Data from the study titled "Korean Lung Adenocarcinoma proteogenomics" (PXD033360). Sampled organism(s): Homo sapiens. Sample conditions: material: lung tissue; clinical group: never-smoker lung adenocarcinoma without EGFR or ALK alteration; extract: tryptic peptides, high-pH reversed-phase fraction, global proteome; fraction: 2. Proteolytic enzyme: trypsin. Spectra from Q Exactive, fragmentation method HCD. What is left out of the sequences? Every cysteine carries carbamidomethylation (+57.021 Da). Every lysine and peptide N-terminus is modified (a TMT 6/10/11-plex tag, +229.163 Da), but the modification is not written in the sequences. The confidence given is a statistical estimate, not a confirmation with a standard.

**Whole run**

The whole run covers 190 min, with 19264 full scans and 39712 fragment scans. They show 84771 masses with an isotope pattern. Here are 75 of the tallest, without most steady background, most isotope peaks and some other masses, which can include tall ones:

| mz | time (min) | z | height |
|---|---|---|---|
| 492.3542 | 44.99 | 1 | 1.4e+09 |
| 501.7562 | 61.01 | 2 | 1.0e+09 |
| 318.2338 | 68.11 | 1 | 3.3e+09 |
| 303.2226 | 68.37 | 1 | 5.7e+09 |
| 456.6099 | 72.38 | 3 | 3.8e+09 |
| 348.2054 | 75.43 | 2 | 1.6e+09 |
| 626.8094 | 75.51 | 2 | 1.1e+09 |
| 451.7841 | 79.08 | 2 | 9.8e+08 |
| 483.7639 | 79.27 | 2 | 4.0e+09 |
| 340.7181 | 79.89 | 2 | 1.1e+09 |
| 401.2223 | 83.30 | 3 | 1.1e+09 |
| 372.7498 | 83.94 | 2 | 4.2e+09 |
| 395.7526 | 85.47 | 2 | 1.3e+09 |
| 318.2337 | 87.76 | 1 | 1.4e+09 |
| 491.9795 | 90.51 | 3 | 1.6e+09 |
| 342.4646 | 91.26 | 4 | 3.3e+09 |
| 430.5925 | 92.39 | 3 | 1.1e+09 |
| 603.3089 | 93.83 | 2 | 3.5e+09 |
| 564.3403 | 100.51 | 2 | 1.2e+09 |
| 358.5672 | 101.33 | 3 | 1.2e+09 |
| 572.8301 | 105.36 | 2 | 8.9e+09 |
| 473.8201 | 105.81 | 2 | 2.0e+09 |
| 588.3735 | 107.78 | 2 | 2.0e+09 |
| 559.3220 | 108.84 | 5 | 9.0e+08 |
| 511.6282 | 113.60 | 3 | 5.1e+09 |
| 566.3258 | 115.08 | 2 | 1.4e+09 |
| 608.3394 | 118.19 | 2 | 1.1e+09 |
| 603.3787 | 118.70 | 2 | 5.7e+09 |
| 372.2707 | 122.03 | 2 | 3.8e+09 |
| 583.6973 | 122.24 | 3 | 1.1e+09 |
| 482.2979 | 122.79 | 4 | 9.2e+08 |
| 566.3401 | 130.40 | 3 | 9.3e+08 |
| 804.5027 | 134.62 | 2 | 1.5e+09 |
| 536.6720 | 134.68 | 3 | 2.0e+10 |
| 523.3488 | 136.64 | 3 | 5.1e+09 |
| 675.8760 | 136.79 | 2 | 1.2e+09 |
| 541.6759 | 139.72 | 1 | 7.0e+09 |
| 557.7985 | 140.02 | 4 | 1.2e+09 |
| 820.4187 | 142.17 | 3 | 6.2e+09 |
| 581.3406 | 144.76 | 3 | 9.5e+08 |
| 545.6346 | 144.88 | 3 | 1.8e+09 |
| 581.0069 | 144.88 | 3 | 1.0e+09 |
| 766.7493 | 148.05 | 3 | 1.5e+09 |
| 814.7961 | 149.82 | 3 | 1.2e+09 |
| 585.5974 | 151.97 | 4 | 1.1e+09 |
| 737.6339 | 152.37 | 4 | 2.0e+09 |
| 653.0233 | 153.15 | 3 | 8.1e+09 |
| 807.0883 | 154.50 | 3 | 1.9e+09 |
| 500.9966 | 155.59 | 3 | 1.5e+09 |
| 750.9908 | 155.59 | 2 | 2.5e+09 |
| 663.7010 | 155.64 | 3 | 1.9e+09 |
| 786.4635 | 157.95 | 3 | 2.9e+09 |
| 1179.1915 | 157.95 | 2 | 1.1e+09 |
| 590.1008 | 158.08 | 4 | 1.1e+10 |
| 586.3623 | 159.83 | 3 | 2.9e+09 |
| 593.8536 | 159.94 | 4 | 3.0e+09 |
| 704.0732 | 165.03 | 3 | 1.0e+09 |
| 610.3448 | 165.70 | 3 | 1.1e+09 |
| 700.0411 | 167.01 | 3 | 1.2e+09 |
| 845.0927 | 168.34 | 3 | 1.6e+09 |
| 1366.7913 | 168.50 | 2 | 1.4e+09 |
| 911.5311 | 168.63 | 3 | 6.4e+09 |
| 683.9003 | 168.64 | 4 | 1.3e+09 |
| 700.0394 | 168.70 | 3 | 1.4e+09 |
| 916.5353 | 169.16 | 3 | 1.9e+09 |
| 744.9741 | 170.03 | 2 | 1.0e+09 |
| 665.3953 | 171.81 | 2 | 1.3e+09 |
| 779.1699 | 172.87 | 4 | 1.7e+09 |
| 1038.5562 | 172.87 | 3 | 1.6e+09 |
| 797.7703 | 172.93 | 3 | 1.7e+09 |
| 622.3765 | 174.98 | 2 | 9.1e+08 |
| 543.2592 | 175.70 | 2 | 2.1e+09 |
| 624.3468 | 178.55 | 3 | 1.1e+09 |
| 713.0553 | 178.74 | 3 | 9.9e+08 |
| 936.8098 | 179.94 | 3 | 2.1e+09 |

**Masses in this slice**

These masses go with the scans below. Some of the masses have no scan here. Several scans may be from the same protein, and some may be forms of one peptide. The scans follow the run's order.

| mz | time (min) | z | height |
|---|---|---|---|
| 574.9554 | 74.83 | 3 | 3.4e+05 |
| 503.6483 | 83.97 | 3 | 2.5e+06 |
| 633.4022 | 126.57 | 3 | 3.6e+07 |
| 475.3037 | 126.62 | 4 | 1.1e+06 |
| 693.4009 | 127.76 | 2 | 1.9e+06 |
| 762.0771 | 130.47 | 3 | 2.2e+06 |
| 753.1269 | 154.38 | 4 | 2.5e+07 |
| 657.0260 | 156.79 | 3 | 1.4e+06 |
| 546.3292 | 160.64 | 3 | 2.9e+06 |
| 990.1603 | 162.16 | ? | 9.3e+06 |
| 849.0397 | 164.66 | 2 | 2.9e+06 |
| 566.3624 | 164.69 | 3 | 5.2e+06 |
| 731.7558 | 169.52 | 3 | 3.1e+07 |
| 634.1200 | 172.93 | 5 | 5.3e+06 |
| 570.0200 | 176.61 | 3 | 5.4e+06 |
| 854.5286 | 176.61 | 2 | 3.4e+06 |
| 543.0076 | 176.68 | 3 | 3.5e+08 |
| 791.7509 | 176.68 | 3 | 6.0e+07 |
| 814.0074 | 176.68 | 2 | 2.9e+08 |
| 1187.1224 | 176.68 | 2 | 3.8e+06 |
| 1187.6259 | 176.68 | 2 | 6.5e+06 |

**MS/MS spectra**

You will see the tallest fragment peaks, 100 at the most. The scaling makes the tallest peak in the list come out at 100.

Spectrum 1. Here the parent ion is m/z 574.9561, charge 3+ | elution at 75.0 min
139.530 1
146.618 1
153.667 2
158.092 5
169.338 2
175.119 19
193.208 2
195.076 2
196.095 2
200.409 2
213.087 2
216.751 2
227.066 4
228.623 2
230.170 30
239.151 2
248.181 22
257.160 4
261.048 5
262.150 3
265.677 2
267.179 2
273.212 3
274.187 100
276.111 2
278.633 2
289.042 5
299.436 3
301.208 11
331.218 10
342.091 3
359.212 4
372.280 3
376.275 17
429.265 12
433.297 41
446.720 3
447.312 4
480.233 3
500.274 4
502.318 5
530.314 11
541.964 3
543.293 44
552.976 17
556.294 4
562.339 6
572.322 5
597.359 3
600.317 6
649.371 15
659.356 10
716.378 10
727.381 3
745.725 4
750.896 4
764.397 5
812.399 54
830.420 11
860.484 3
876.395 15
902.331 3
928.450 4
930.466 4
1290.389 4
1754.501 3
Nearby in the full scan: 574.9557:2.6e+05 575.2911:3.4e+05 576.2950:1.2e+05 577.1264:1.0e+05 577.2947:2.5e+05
Match: AQTEGNEDSEGK
Reliability: very strong
From: StAR-related lipid transfer protein 7, mitochondrial (STARD7, Q9NQZ5)
Matched peaks: {"433.30": "y2", "230.17": "whole tag", "376.28": "y1", "649.37": "y4", "429.27": "b2", "830.42": "b6", "530.31": "b3", "301.21": "b1", "659.36": "b4", "716.38": "b5", "562.34": "y3", "764.40": "y5", "502.32": "a3", "273.21": "a1"}

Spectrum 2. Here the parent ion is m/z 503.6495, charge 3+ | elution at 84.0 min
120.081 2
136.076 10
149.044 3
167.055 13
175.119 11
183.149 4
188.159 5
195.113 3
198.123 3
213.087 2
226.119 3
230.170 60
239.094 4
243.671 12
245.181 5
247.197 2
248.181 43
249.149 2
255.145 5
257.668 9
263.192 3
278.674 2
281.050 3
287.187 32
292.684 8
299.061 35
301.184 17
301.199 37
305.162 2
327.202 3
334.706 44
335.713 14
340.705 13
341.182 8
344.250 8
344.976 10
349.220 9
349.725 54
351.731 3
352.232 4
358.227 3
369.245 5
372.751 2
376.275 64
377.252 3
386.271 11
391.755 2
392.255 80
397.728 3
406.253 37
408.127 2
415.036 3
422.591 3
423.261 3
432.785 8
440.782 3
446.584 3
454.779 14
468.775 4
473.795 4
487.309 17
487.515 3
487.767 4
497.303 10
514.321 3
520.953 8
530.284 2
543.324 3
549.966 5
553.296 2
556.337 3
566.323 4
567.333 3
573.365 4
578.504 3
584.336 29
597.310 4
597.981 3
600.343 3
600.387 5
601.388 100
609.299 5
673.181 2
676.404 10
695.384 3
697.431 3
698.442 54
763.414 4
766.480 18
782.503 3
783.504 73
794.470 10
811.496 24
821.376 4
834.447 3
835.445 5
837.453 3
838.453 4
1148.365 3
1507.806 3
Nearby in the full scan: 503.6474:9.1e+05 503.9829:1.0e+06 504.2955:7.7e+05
Match: RQSPLPPQK
Reliability: very strong
From: Protein SET (SET, Q01105)
Matched peaks: {"601.39": "y3", "783.50": "a5", "376.28": "y1", "230.17": "whole tag", "349.73": "y4++", "698.44": "y4", "301.20": "y3++", "406.25": "b5++", "584.34": "b3-NH3", "811.50": "b5", "487.31": "y2-NH3", "301.18": "b3++", "454.78": "b6++", "340.71": "b4-H2O++", "386.27": "b1", "794.47": "b5-NH3", "497.30": "b2-NH3", "257.67": "b2++", "292.68": "y3-NH3++", "573.37": "a3", "195.11": "int(PP)", "226.12": "int(PQ)", "567.33": "b8++", "198.12": "int(PQ-CO)"}

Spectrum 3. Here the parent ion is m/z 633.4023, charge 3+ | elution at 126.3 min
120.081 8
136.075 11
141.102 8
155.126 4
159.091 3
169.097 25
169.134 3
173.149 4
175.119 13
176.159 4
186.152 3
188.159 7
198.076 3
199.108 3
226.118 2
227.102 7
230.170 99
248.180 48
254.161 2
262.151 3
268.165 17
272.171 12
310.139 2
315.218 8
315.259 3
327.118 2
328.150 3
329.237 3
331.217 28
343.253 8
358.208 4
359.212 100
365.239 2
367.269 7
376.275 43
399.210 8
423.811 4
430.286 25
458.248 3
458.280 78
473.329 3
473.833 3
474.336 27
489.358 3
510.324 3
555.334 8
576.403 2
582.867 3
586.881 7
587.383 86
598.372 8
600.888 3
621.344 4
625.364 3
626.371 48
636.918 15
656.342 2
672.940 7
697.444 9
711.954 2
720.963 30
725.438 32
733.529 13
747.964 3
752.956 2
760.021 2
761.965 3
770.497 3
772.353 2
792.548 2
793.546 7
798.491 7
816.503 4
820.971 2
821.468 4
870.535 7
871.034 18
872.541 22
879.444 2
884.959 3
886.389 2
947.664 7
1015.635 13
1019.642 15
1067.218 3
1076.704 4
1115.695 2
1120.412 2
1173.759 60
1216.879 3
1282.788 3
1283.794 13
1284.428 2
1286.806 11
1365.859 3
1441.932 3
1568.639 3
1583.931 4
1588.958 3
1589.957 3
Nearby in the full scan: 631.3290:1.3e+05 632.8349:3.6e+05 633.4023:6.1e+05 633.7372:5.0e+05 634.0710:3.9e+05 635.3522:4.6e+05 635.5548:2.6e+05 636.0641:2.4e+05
Match: EVPAVPETLKK
Reliability: very strong
From: Large ribosomal subunit protein uL30 (RPL7, P18124)
Matched peaks: {"359.21": "b1", "230.17": "whole tag", "587.38": "y6++", "458.28": "b2", "1173.76": "y6", "626.37": "b4", "376.28": "y1", "725.44": "b5", "720.96": "y9++", "331.22": "a1", "474.34": "y4++", "169.10": "int(PA)", "430.29": "a2", "268.17": "int(VPA)", "636.92": "y7++", "733.53": "y2", "697.44": "a5", "598.37": "a4", "141.10": "int(PA-CO)", "555.33": "b3", "798.49": "int(PETLK)", "367.27": "y2++", "947.66": "y4", "227.10": "int(PE)", "423.81": "y3++", "1076.70": "y5", "761.97": "b10++", "770.50": "y10++", "328.15": "int(PET)", "199.11": "int(PE-CO)", "310.14": "int(PET-H2O)", "711.95": "y9-H2O++", "752.96": "b10-H2O++"}

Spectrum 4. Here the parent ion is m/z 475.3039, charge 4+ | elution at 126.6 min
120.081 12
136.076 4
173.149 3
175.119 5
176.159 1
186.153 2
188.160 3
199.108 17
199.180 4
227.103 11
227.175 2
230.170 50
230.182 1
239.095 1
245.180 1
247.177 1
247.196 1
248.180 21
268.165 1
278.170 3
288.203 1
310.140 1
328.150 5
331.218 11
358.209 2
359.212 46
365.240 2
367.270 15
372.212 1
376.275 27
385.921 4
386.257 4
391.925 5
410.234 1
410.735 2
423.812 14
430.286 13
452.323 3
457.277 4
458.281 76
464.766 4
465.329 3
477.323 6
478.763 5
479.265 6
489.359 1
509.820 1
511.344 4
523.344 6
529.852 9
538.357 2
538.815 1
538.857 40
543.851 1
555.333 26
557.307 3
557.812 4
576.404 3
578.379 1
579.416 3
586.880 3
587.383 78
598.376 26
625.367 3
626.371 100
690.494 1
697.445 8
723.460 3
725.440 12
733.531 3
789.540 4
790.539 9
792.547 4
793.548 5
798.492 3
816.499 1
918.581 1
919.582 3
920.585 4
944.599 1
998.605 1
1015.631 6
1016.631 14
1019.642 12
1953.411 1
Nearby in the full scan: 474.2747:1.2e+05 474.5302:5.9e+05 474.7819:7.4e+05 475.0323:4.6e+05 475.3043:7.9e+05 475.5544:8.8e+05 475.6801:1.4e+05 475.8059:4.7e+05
The same neutral mass as scan 3, in a different charge state and at about the same time. Shared peaks include scan 3's b3, b4, b5, y1, y2, y2++, y3++ and y6++.
Match: EVPAVPETLKK
Reliability: very strong
From: Large ribosomal subunit protein uL30 (RPL7, P18124)
Matched peaks: {"626.37": "b4", "587.38": "y6++", "458.28": "b2", "230.17": "whole tag", "359.21": "b1", "538.86": "y5++", "376.28": "y1", "555.33": "b3", "598.38": "a4", "199.11": "int(PE-CO)", "367.27": "y2++", "423.81": "y3++", "430.29": "a2", "725.44": "b5", "331.22": "a1", "227.10": "int(PE)", "529.85": "y5-H2O++", "697.45": "a5", "391.93": "y6+++", "328.15": "int(PET)", "798.49": "int(PETLK)", "733.53": "y2", "465.33": "y4-H2O++", "578.38": "y6-H2O++", "310.14": "int(PET-H2O)", "268.17": "int(VPA)", "245.18": "y2+++"}

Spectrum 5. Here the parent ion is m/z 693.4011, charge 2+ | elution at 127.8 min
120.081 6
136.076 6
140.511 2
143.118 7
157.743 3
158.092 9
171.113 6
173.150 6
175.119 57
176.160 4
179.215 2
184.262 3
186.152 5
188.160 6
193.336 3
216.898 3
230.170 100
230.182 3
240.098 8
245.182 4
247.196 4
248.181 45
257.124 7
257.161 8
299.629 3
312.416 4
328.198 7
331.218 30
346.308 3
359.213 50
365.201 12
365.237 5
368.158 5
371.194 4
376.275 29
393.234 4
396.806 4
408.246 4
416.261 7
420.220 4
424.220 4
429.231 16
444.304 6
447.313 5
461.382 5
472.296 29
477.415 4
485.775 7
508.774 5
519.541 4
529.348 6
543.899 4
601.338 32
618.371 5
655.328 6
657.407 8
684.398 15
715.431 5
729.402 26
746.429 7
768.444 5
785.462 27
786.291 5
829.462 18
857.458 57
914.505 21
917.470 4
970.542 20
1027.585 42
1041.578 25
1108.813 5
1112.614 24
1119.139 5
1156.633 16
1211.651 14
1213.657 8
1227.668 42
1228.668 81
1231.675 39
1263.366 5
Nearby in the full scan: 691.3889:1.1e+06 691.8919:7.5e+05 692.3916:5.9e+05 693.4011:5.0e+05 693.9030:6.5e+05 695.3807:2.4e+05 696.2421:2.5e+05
Match: ELEQQLAAVR
Reliability: very strong
From: Sesquipedalian-1 (PHETA1, Q8N4B1)
Matched peaks: {"230.17": "whole tag", "175.12": "y1", "857.46": "b5", "359.21": "b1", "1027.59": "y9", "601.34": "b3", "331.22": "a1", "472.30": "b2", "785.46": "y7", "729.40": "b4", "1041.58": "b7", "1112.61": "b8", "914.51": "y8", "970.54": "b6", "829.46": "a5", "684.40": "parent-H2O++", "158.09": "y1-NH3", "657.41": "y6", "257.16": "y2-NH3", "257.12": "int(QQ)", "416.26": "y4", "143.12": "int(AV-CO)", "328.20": "y3-NH3", "529.35": "y5", "171.11": "int(AV)", "444.30": "a2", "393.23": "y7++", "371.19": "int(LEQ)"}

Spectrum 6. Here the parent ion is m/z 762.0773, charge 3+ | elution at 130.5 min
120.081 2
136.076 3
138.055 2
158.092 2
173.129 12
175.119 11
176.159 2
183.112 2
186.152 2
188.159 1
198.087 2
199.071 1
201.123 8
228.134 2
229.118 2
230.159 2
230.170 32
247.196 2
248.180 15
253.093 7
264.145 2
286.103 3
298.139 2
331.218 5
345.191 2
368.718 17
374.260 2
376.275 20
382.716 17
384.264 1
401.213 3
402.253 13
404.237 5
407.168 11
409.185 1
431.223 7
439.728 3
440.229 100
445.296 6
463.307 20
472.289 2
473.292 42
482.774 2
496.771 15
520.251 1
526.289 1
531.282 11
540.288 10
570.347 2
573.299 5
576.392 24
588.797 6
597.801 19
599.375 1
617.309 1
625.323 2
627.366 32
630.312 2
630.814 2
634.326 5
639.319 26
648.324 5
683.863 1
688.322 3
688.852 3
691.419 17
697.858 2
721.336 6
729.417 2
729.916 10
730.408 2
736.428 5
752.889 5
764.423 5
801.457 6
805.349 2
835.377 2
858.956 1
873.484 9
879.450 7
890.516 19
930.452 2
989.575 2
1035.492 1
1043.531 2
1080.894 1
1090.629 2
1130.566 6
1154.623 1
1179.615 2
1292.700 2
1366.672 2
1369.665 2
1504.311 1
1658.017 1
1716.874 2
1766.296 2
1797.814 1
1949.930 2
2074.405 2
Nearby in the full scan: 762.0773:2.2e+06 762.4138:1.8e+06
Match: TAAPGHDLSDTVQADLSK
Reliability: very strong
From: Leucine-rich repeat and calponin homology domain-containing protein 1 (LRCH1, Q9Y2L9)
Matched peaks: {"440.23": "b7++", "473.29": "b3", "230.17": "whole tag", "627.37": "b5", "639.32": "b11-H2O++", "576.39": "y3", "376.28": "y1", "463.31": "y2", "597.80": "b10++", "890.52": "y6", "382.72": "b6++", "691.42": "y4", "496.77": "b8++", "402.25": "b2", "173.13": "int(LS-CO)", "531.28": "b9-H2O++", "407.17": "int(PGHD)", "540.29": "b9++", "873.48": "y6-NH3", "201.12": "int(LS)", "253.09": "int(HD)", "879.45": "b7", "431.22": "b7-H2O++", "445.30": "a3", "588.80": "b10-H2O++", "331.22": "b1", "764.42": "b6", "736.43": "a6", "752.89": "b13-H2O++", "648.32": "b11++", "688.85": "b12-H2O++", "1090.63": "y8", "697.86": "b12++", "989.58": "y7", "228.13": "int(VQ)", "183.11": "int(LS-H2O)", "229.12": "int(DL)", "570.35": "b4", "374.26": "a2", "520.25": "int(PGHDL)"}

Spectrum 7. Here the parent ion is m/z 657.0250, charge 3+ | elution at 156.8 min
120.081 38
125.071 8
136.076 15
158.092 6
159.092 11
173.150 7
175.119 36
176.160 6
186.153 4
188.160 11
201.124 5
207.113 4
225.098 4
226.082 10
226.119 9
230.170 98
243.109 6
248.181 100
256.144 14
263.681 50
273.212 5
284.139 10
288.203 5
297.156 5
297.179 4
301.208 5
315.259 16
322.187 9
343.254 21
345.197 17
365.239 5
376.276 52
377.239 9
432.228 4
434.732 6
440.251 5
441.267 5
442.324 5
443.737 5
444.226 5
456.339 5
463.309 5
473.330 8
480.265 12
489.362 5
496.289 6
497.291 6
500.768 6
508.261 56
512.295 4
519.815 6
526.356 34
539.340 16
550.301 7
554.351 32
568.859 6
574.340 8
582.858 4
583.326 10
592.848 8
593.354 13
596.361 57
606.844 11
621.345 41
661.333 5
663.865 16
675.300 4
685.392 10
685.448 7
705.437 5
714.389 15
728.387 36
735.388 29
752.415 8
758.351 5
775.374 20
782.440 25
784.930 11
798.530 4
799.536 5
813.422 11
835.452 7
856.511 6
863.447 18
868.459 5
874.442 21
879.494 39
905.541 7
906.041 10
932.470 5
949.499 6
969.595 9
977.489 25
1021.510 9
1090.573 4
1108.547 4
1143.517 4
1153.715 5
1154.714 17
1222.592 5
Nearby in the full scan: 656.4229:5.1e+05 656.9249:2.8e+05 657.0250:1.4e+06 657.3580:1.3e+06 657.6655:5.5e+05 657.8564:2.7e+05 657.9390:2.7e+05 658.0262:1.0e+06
Match: DYINQNLPWGYK
Reliability: very strong
From: Alpha-2-HS-glycoprotein (AHSG, P02765)
Matched peaks: {"230.17": "whole tag", "596.36": "y3", "508.26": "b2", "376.28": "y1", "621.35": "b3", "879.49": "y5", "735.39": "b4", "782.44": "y4", "977.49": "b6", "863.45": "b5", "345.20": "b1", "539.34": "y2", "136.08": "immonium Y", "593.35": "a3", "480.27": "a2", "159.09": "immonium W", "835.45": "a5", "949.50": "a6", "440.25": "y5++", "1090.57": "b7"}

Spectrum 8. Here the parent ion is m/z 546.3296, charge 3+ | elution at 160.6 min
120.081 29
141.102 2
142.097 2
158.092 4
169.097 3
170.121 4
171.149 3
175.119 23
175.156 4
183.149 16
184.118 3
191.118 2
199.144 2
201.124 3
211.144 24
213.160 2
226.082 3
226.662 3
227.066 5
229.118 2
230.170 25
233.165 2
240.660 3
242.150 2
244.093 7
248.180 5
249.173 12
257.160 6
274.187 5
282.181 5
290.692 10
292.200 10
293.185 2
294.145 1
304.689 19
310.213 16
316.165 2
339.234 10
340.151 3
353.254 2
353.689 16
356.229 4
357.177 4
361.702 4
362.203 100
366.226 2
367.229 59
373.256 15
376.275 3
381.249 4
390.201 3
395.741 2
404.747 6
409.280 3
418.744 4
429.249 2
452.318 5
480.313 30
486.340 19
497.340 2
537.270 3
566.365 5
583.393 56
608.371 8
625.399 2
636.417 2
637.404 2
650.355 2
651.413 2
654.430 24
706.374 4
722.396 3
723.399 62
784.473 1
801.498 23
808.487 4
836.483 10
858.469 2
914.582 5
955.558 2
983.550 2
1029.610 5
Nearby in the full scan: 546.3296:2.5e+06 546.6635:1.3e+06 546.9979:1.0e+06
Match: HLQDLFAPLVVR
Reliability: very strong
From: Calcium-dependent secretion activator 1 (CADPS, Q9ULU8)
Matched peaks: {"362.20": "b4++", "723.40": "b4", "367.23": "b1", "583.39": "y5", "480.31": "b2", "120.08": "immonium F", "230.17": "whole tag", "654.43": "y6", "211.14": "int(PL)", "801.50": "y7", "175.12": "y1", "486.34": "y4", "304.69": "b3++", "310.21": "int(PLV)", "353.69": "b4-NH3++", "183.15": "int(PL-CO)", "373.26": "y3", "339.23": "a1", "292.20": "y5++", "836.48": "b5", "608.37": "b3", "244.09": "int(QD)", "257.16": "y2-NH3", "282.18": "int(APL)", "566.37": "y5-NH3", "452.32": "a2", "274.19": "y2", "914.58": "y8", "1029.61": "y9", "356.23": "y3-NH3", "158.09": "y1-NH3", "418.74": "b5++", "808.49": "a5", "706.37": "b4-NH3", "357.18": "int(LQD)", "381.25": "int(APLV)", "171.15": "int(VV-CO)", "169.10": "int(AP)", "240.66": "b2++", "184.12": "b1++", "409.28": "int(PLVV)", "201.12": "int(DL-CO)", "429.25": "int(LFAP)", "242.15": "int(LQ)", "316.17": "int(FAP)", "199.14": "int(VV)", "955.56": "a6", "983.55": "b6", "637.40": "y6-NH3", "141.10": "int(AP-CO)", "213.16": "int(LV)", "229.12": "int(DL)", "784.47": "y7-NH3"}

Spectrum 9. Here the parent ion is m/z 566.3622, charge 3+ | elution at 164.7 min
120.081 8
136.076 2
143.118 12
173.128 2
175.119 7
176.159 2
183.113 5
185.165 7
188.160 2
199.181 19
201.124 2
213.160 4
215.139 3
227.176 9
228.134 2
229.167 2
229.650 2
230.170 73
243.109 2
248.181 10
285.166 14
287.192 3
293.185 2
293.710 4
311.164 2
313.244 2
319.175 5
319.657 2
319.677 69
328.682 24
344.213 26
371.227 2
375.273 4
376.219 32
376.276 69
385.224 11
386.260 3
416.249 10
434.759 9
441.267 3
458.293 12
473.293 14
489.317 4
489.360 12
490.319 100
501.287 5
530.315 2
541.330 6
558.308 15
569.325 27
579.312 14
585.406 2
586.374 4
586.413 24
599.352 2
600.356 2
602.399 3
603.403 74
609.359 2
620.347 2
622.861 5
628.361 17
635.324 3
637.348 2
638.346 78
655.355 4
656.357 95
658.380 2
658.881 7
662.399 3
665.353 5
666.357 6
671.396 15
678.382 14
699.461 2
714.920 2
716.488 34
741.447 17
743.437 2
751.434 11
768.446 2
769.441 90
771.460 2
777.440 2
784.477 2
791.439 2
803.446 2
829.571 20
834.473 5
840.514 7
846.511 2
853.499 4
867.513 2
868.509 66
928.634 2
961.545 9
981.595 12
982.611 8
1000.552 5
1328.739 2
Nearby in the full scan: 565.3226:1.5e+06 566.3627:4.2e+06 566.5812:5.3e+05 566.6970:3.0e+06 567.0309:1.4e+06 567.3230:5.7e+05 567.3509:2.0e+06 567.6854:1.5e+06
Match: GGPQSLVILLNK
Reliability: very strong
From: Hemicentin-1 (HMCN1, Q96RW7)
Matched peaks: {"490.32": "y2", "656.36": "b5", "769.44": "b6", "638.35": "b5-H2O", "603.40": "y3", "230.17": "whole tag", "376.28": "y1", "868.51": "b7", "716.49": "y4", "569.33": "b4", "344.21": "b2", "829.57": "y5", "199.18": "int(IL-CO)", "741.45": "a6", "628.36": "a5", "473.29": "y2-NH3", "981.60": "b8", "751.43": "b6-H2O", "227.18": "int(IL)", "185.17": "int(LV-CO)", "840.51": "a7", "541.33": "a4", "183.11": "int(SL-H2O)", "213.16": "int(LV)", "586.37": "y3-NH3", "441.27": "b3", "287.19": "b1", "173.13": "int(SL-CO)", "228.13": "int(LN)", "201.12": "int(SL)", "928.63": "y6", "699.46": "y4-NH3"}

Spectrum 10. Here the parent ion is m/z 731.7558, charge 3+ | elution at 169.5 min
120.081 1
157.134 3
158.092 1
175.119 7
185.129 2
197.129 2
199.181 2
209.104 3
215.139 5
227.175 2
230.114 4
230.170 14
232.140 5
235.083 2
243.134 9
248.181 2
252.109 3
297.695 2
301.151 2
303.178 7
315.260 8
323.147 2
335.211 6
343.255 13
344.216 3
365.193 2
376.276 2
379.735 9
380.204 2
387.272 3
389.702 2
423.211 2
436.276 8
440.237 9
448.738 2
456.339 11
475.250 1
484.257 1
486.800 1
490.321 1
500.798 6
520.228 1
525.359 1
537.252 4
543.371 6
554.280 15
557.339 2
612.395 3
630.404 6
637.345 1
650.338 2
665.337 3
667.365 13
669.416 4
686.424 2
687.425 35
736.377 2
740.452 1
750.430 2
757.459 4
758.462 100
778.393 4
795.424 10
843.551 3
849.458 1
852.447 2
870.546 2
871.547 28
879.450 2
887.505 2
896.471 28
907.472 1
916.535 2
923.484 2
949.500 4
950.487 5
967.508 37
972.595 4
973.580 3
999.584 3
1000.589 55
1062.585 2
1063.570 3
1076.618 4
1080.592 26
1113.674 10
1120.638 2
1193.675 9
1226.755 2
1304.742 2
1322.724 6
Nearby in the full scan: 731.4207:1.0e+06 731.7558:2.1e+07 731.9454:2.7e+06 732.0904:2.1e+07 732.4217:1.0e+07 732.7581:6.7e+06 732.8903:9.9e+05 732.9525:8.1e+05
Match: ILSSGAIEILATQLNHAGR
Reliability: very strong
From: Hemicentin-1 (HMCN1, Q96RW7)
Matched peaks: {"758.46": "b6", "1000.59": "b8", "967.51": "y9", "687.43": "b5", "871.55": "b7", "896.47": "y8", "1080.59": "y10", "554.28": "y5", "230.17": "whole tag", "667.37": "y6", "343.26": "b1", "456.34": "b2", "1113.67": "b9", "795.42": "y7", "1193.68": "y11", "243.13": "int(IE)", "440.24": "y4", "315.26": "a1", "303.18": "y3", "175.12": "y1", "543.37": "b3", "1322.72": "y12", "630.40": "b4", "215.14": "int(IE-CO)", "950.49": "y9-NH3", "232.14": "y2", "972.60": "a8", "537.25": "y5-NH3", "778.39": "y7-NH3", "949.50": "y9-H2O", "669.42": "b5-H2O", "230.11": "int(TQ)", "843.55": "a7", "209.10": "int(HA)", "252.11": "int(NH)", "1063.57": "y10-NH3", "157.13": "int(AI-CO)", "612.40": "b4-H2O", "448.74": "y8++", "1062.59": "y10-H2O", "423.21": "y4-NH3", "199.18": "int(IL-CO)", "323.15": "int(NHA)", "185.13": "int(AI)", "389.70": "y7-NH3++", "879.45": "y8-NH3", "1226.76": "b10", "365.19": "int(LNH)", "227.18": "int(IL)", "301.15": "int(ATQ)", "650.34": "y6-NH3", "484.26": "y9++", "158.09": "y1-NH3", "525.36": "b3-H2O", "475.25": "y9-H2O++", "740.45": "b6-H2O"}

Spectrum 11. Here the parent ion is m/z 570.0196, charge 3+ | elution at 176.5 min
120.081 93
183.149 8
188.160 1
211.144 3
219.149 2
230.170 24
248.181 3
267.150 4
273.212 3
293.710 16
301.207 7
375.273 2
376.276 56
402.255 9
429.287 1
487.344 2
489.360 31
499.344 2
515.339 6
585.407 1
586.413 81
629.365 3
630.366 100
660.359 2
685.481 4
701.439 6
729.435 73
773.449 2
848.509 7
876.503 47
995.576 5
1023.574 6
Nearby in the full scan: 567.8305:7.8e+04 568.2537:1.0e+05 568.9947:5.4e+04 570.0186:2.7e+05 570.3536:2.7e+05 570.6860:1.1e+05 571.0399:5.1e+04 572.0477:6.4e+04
Match: ATLDVFFVPLK
Reliability: very strong
From: CDKN2A-interacting protein (CDKN2AIP, Q9NXV6)
Matched peaks: {"630.37": "b4", "120.08": "immonium F", "586.41": "y3", "729.44": "b5", "376.28": "y1", "876.50": "b6", "489.36": "y2", "230.17": "whole tag", "293.71": "y3++", "402.26": "b2", "183.15": "int(PL-CO)", "848.51": "a6", "301.21": "b1", "1023.57": "b7", "701.44": "a5", "515.34": "b3", "995.58": "a7", "685.48": "y4", "273.21": "a1", "211.14": "int(PL)", "487.34": "a3"}

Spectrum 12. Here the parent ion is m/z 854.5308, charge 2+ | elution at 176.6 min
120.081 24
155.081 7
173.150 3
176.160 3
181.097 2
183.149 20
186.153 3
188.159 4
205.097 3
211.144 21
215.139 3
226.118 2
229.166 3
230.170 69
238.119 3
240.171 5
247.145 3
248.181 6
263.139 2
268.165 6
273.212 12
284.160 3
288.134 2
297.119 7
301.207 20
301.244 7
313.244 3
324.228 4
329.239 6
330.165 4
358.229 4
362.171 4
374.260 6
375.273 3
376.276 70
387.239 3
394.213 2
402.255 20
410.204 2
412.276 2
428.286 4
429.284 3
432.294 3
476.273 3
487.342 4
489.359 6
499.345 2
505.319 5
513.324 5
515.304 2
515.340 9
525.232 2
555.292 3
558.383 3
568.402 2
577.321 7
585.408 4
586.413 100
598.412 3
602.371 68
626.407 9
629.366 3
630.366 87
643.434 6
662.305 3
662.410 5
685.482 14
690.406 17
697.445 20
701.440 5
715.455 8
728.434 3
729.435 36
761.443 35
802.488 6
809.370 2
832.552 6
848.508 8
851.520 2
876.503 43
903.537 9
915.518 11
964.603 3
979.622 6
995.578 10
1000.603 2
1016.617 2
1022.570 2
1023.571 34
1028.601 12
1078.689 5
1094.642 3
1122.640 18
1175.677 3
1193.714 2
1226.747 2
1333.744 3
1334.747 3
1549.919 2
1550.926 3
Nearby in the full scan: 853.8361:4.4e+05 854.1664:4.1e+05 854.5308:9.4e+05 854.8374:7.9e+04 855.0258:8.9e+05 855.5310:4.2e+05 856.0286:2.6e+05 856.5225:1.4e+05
Same neutral mass as scan 11, at another charge and at about the same time. Recurring here: scan 11's b4, b5, b6, b7, y1, y2, y3 and y4.
Match: ATLDVFFVPLK
Reliability: strong
From: CDKN2A-interacting protein (CDKN2AIP, Q9NXV6)
Matched peaks: {"586.41": "y3", "630.37": "b4", "376.28": "y1", "230.17": "whole tag", "602.37": "a4", "876.50": "b6", "729.44": "b5", "1023.57": "b7", "120.08": "immonium F", "211.14": "int(PL)", "301.21": "b1", "402.26": "b2", "183.15": "int(PL-CO)", "1122.64": "b8", "685.48": "y4", "273.21": "a1", "995.58": "a7", "515.34": "b3", "848.51": "a6", "832.55": "y5", "979.62": "y6", "489.36": "y2", "374.26": "a2", "701.44": "a5", "1078.69": "y7", "362.17": "int(DVF)", "330.17": "int(TLD)", "487.34": "a3", "1094.64": "a8", "247.15": "int(VF)", "215.14": "int(TL)", "568.40": "y3-H2O", "1193.71": "y8", "394.21": "int(VFF)"}

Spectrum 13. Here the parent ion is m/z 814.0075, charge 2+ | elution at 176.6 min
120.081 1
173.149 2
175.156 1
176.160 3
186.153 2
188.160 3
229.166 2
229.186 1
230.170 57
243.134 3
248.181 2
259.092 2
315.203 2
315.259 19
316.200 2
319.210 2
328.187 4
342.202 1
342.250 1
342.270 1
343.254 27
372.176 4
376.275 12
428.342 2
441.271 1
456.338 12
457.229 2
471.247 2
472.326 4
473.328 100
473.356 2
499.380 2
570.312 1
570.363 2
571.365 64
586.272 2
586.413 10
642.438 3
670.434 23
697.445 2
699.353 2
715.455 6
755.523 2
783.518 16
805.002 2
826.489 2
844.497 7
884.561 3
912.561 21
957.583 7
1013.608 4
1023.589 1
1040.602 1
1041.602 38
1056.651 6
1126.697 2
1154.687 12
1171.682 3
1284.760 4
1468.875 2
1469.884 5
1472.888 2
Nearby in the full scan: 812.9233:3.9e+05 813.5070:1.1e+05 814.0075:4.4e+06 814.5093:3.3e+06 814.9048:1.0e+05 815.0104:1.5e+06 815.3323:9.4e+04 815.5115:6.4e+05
Match: ILDVLEEIPK
Reliability: very strong
From: NADH dehydrogenase [ubiquinone] 1 alpha subcomplex subunit 5 (NDUFA5, Q16718)
Matched peaks: {"473.33": "y2", "571.37": "b3", "230.17": "whole tag", "1041.60": "b7", "343.25": "b1", "670.43": "b4", "912.56": "b6", "315.26": "a1", "783.52": "b5", "456.34": "b2", "376.28": "y1", "1154.69": "b8", "586.41": "y3", "957.58": "y6", "844.50": "y5", "715.46": "y4", "1056.65": "y7", "1013.61": "a7", "1284.76": "y9", "372.18": "int(LEE)", "328.19": "int(LDV)", "642.44": "a4", "243.13": "int(LE)", "884.56": "a6", "1171.68": "y8", "1126.70": "a8", "805.00": "parent-H2O++", "755.52": "a5", "457.23": "int(DVLE)", "259.09": "int(EE)", "697.45": "y4-H2O", "428.34": "a2", "471.25": "int(VLEE)", "826.49": "y5-H2O", "342.20": "int(VLE)", "441.27": "int(LDVL)", "1023.59": "b7-H2O"}

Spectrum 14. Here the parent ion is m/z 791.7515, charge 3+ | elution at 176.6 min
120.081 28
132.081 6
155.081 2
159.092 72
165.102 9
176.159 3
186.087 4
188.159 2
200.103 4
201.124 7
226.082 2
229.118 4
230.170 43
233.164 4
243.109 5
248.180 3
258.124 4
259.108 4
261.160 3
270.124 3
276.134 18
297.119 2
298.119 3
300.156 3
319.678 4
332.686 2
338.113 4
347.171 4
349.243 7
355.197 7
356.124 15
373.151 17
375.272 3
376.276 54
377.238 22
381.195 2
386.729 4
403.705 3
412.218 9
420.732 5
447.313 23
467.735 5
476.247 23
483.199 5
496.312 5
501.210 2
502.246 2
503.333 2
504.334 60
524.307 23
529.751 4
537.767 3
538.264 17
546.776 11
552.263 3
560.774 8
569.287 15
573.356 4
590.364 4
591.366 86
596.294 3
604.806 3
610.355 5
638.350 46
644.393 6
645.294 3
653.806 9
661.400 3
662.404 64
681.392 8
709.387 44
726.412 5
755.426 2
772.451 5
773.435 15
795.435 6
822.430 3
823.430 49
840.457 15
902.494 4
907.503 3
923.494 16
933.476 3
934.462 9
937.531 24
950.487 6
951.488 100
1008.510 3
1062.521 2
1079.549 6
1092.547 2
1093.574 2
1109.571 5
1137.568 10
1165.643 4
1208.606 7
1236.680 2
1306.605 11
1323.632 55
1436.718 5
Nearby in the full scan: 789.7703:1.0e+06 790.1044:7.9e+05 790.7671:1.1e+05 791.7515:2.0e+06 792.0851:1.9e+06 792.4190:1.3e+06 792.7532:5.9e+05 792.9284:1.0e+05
Match: FFNANQWADIFQASGAK
Reliability: very strong
From: Plasma alpha-L-fucosidase (FUCA2, Q9BTY2)
Matched peaks: {"951.49": "b6", "591.37": "y4", "159.09": "immonium W", "662.40": "y5", "504.33": "y3", "1323.63": "b9", "376.28": "y1", "823.43": "b5", "638.35": "b3", "709.39": "b4", "230.17": "whole tag", "120.08": "immonium F", "937.53": "y7", "447.31": "y2", "524.31": "b2", "377.24": "b1", "276.13": "int(FQ)", "373.15": "int(WAD)", "923.49": "a6", "773.44": "y6-NH3", "1306.61": "b9-NH3", "1137.57": "b7", "934.46": "b6-NH3", "681.39": "a4", "1208.61": "b8", "201.12": "int(DI-CO)", "349.24": "a1", "644.39": "y5-H2O", "795.44": "a5", "1109.57": "a7", "772.45": "y6-H2O", "243.11": "int(NQ)", "1436.72": "b10", "610.36": "a3", "496.31": "a2", "200.10": "int(QA)", "1165.64": "y9", "258.12": "int(WA)", "233.16": "int(IF-CO)", "186.09": "int(NA)", "573.36": "y4-H2O", "347.17": "int(FQA)", "386.73": "y6-H2O++", "229.12": "int(DI)", "261.16": "int(IF)", "300.16": "int(ADI)", "933.48": "b6-H2O", "1236.68": "y10", "501.21": "int(QWAD)"}

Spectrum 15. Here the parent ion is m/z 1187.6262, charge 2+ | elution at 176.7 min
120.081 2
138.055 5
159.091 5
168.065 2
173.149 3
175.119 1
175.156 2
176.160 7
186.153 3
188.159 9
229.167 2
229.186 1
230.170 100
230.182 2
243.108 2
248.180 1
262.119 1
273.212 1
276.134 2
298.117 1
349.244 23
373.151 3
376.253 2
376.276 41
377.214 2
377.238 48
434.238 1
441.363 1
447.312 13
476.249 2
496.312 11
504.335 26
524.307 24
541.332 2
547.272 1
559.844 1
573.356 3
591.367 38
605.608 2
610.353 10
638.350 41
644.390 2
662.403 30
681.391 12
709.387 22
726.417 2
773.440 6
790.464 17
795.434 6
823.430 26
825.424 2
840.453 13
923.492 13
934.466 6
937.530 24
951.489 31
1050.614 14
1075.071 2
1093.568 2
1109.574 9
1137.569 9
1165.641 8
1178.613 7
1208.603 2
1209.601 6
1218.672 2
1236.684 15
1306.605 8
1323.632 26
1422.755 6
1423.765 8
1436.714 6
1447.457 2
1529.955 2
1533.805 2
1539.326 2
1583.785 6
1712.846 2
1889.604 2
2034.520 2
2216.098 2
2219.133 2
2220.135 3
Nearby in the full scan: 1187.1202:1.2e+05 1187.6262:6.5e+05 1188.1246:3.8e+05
Match: FFNANQWADIFQASGAK as its M+1 isotope
Reliability: very strong
From: Plasma alpha-L-fucosidase (FUCA2, Q9BTY2)
Matched peaks: {"230.17": "whole tag", "377.24": "b1", "638.35": "b3", "376.28": "y1", "591.37": "y4", "951.49": "b6", "662.40": "y5", "1323.63": "b9", "823.43": "b5", "504.34": "y3", "937.53": "y7", "524.31": "b2", "349.24": "a1", "709.39": "b4", "790.46": "y6", "1236.68": "y10", "1050.61": "y8", "923.49": "a6", "447.31": "y2", "681.39": "a4", "496.31": "a2", "610.35": "a3", "1137.57": "b7", "1109.57": "a7", "1306.61": "b9-NH3", "1423.77": "y11 isotope", "1165.64": "y9", "1178.61": "parent-NH3++", "795.43": "a5", "934.47": "b6-NH3", "1209.60": "b8 isotope", "1436.71": "b10", "1583.79": "b11", "1422.76": "y11", "773.44": "y6-NH3", "159.09": "immonium W", "573.36": "y4-H2O", "373.15": "int(WAD)", "1208.60": "b8", "120.08": "immonium F", "1218.67": "y10-H2O", "644.39": "y5-H2O", "243.11": "int(NQ)", "276.13": "int(FQ)", "262.12": "int(FN)"}

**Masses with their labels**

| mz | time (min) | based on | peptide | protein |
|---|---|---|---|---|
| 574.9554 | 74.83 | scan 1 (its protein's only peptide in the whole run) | AQTEGNEDSEGK | STARD7 (rests on one peptide) |
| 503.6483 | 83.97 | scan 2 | RQSPLPPQK | SET |
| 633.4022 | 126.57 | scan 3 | EVPAVPETLKK | RPL7 |
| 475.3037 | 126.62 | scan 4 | EVPAVPETLKK | RPL7 |
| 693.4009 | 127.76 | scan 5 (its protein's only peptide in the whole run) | ELEQQLAAVR | PHETA1 (rests on one peptide) |
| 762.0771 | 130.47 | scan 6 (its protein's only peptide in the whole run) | TAAPGHDLSDTVQADLSK | LRCH1 (rests on one peptide) |
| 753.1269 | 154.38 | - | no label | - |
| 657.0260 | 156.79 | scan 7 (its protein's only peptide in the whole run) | DYINQNLPWGYK | AHSG (rests on one peptide) |
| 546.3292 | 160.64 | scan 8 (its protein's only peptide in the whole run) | HLQDLFAPLVVR | CADPS (rests on one peptide) |
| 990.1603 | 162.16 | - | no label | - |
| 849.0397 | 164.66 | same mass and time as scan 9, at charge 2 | GGPQSLVILLNK | HMCN1 |
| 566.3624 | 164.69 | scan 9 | GGPQSLVILLNK | HMCN1 |
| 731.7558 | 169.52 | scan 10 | ILSSGAIEILATQLNHAGR | HMCN1 |
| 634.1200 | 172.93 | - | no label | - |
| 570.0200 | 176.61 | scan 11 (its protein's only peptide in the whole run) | ATLDVFFVPLK | CDKN2AIP (rests on one peptide) |
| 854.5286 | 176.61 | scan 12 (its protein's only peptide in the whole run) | ATLDVFFVPLK | CDKN2AIP (rests on one peptide) |
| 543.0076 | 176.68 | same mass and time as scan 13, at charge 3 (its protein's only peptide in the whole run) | ILDVLEEIPK | NDUFA5 (rests on one peptide) |
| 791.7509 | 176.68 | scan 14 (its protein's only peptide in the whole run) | FFNANQWADIFQASGAK | FUCA2 (rests on one peptide) |
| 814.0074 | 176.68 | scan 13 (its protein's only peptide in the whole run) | ILDVLEEIPK | NDUFA5 (rests on one peptide) |
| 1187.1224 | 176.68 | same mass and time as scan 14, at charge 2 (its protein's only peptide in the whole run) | FFNANQWADIFQASGAK | FUCA2 (rests on one peptide) |
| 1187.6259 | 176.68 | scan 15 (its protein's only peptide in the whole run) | FFNANQWADIFQASGAK as its M+1 isotope | FUCA2 (rests on one peptide) |

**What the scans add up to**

- Scans 9 and 10: 2 peptides of Hemicentin-1 (HMCN1, Q96RW7). These scans cover residues 3717-3728 and 3946-3964 of its 5635 residues.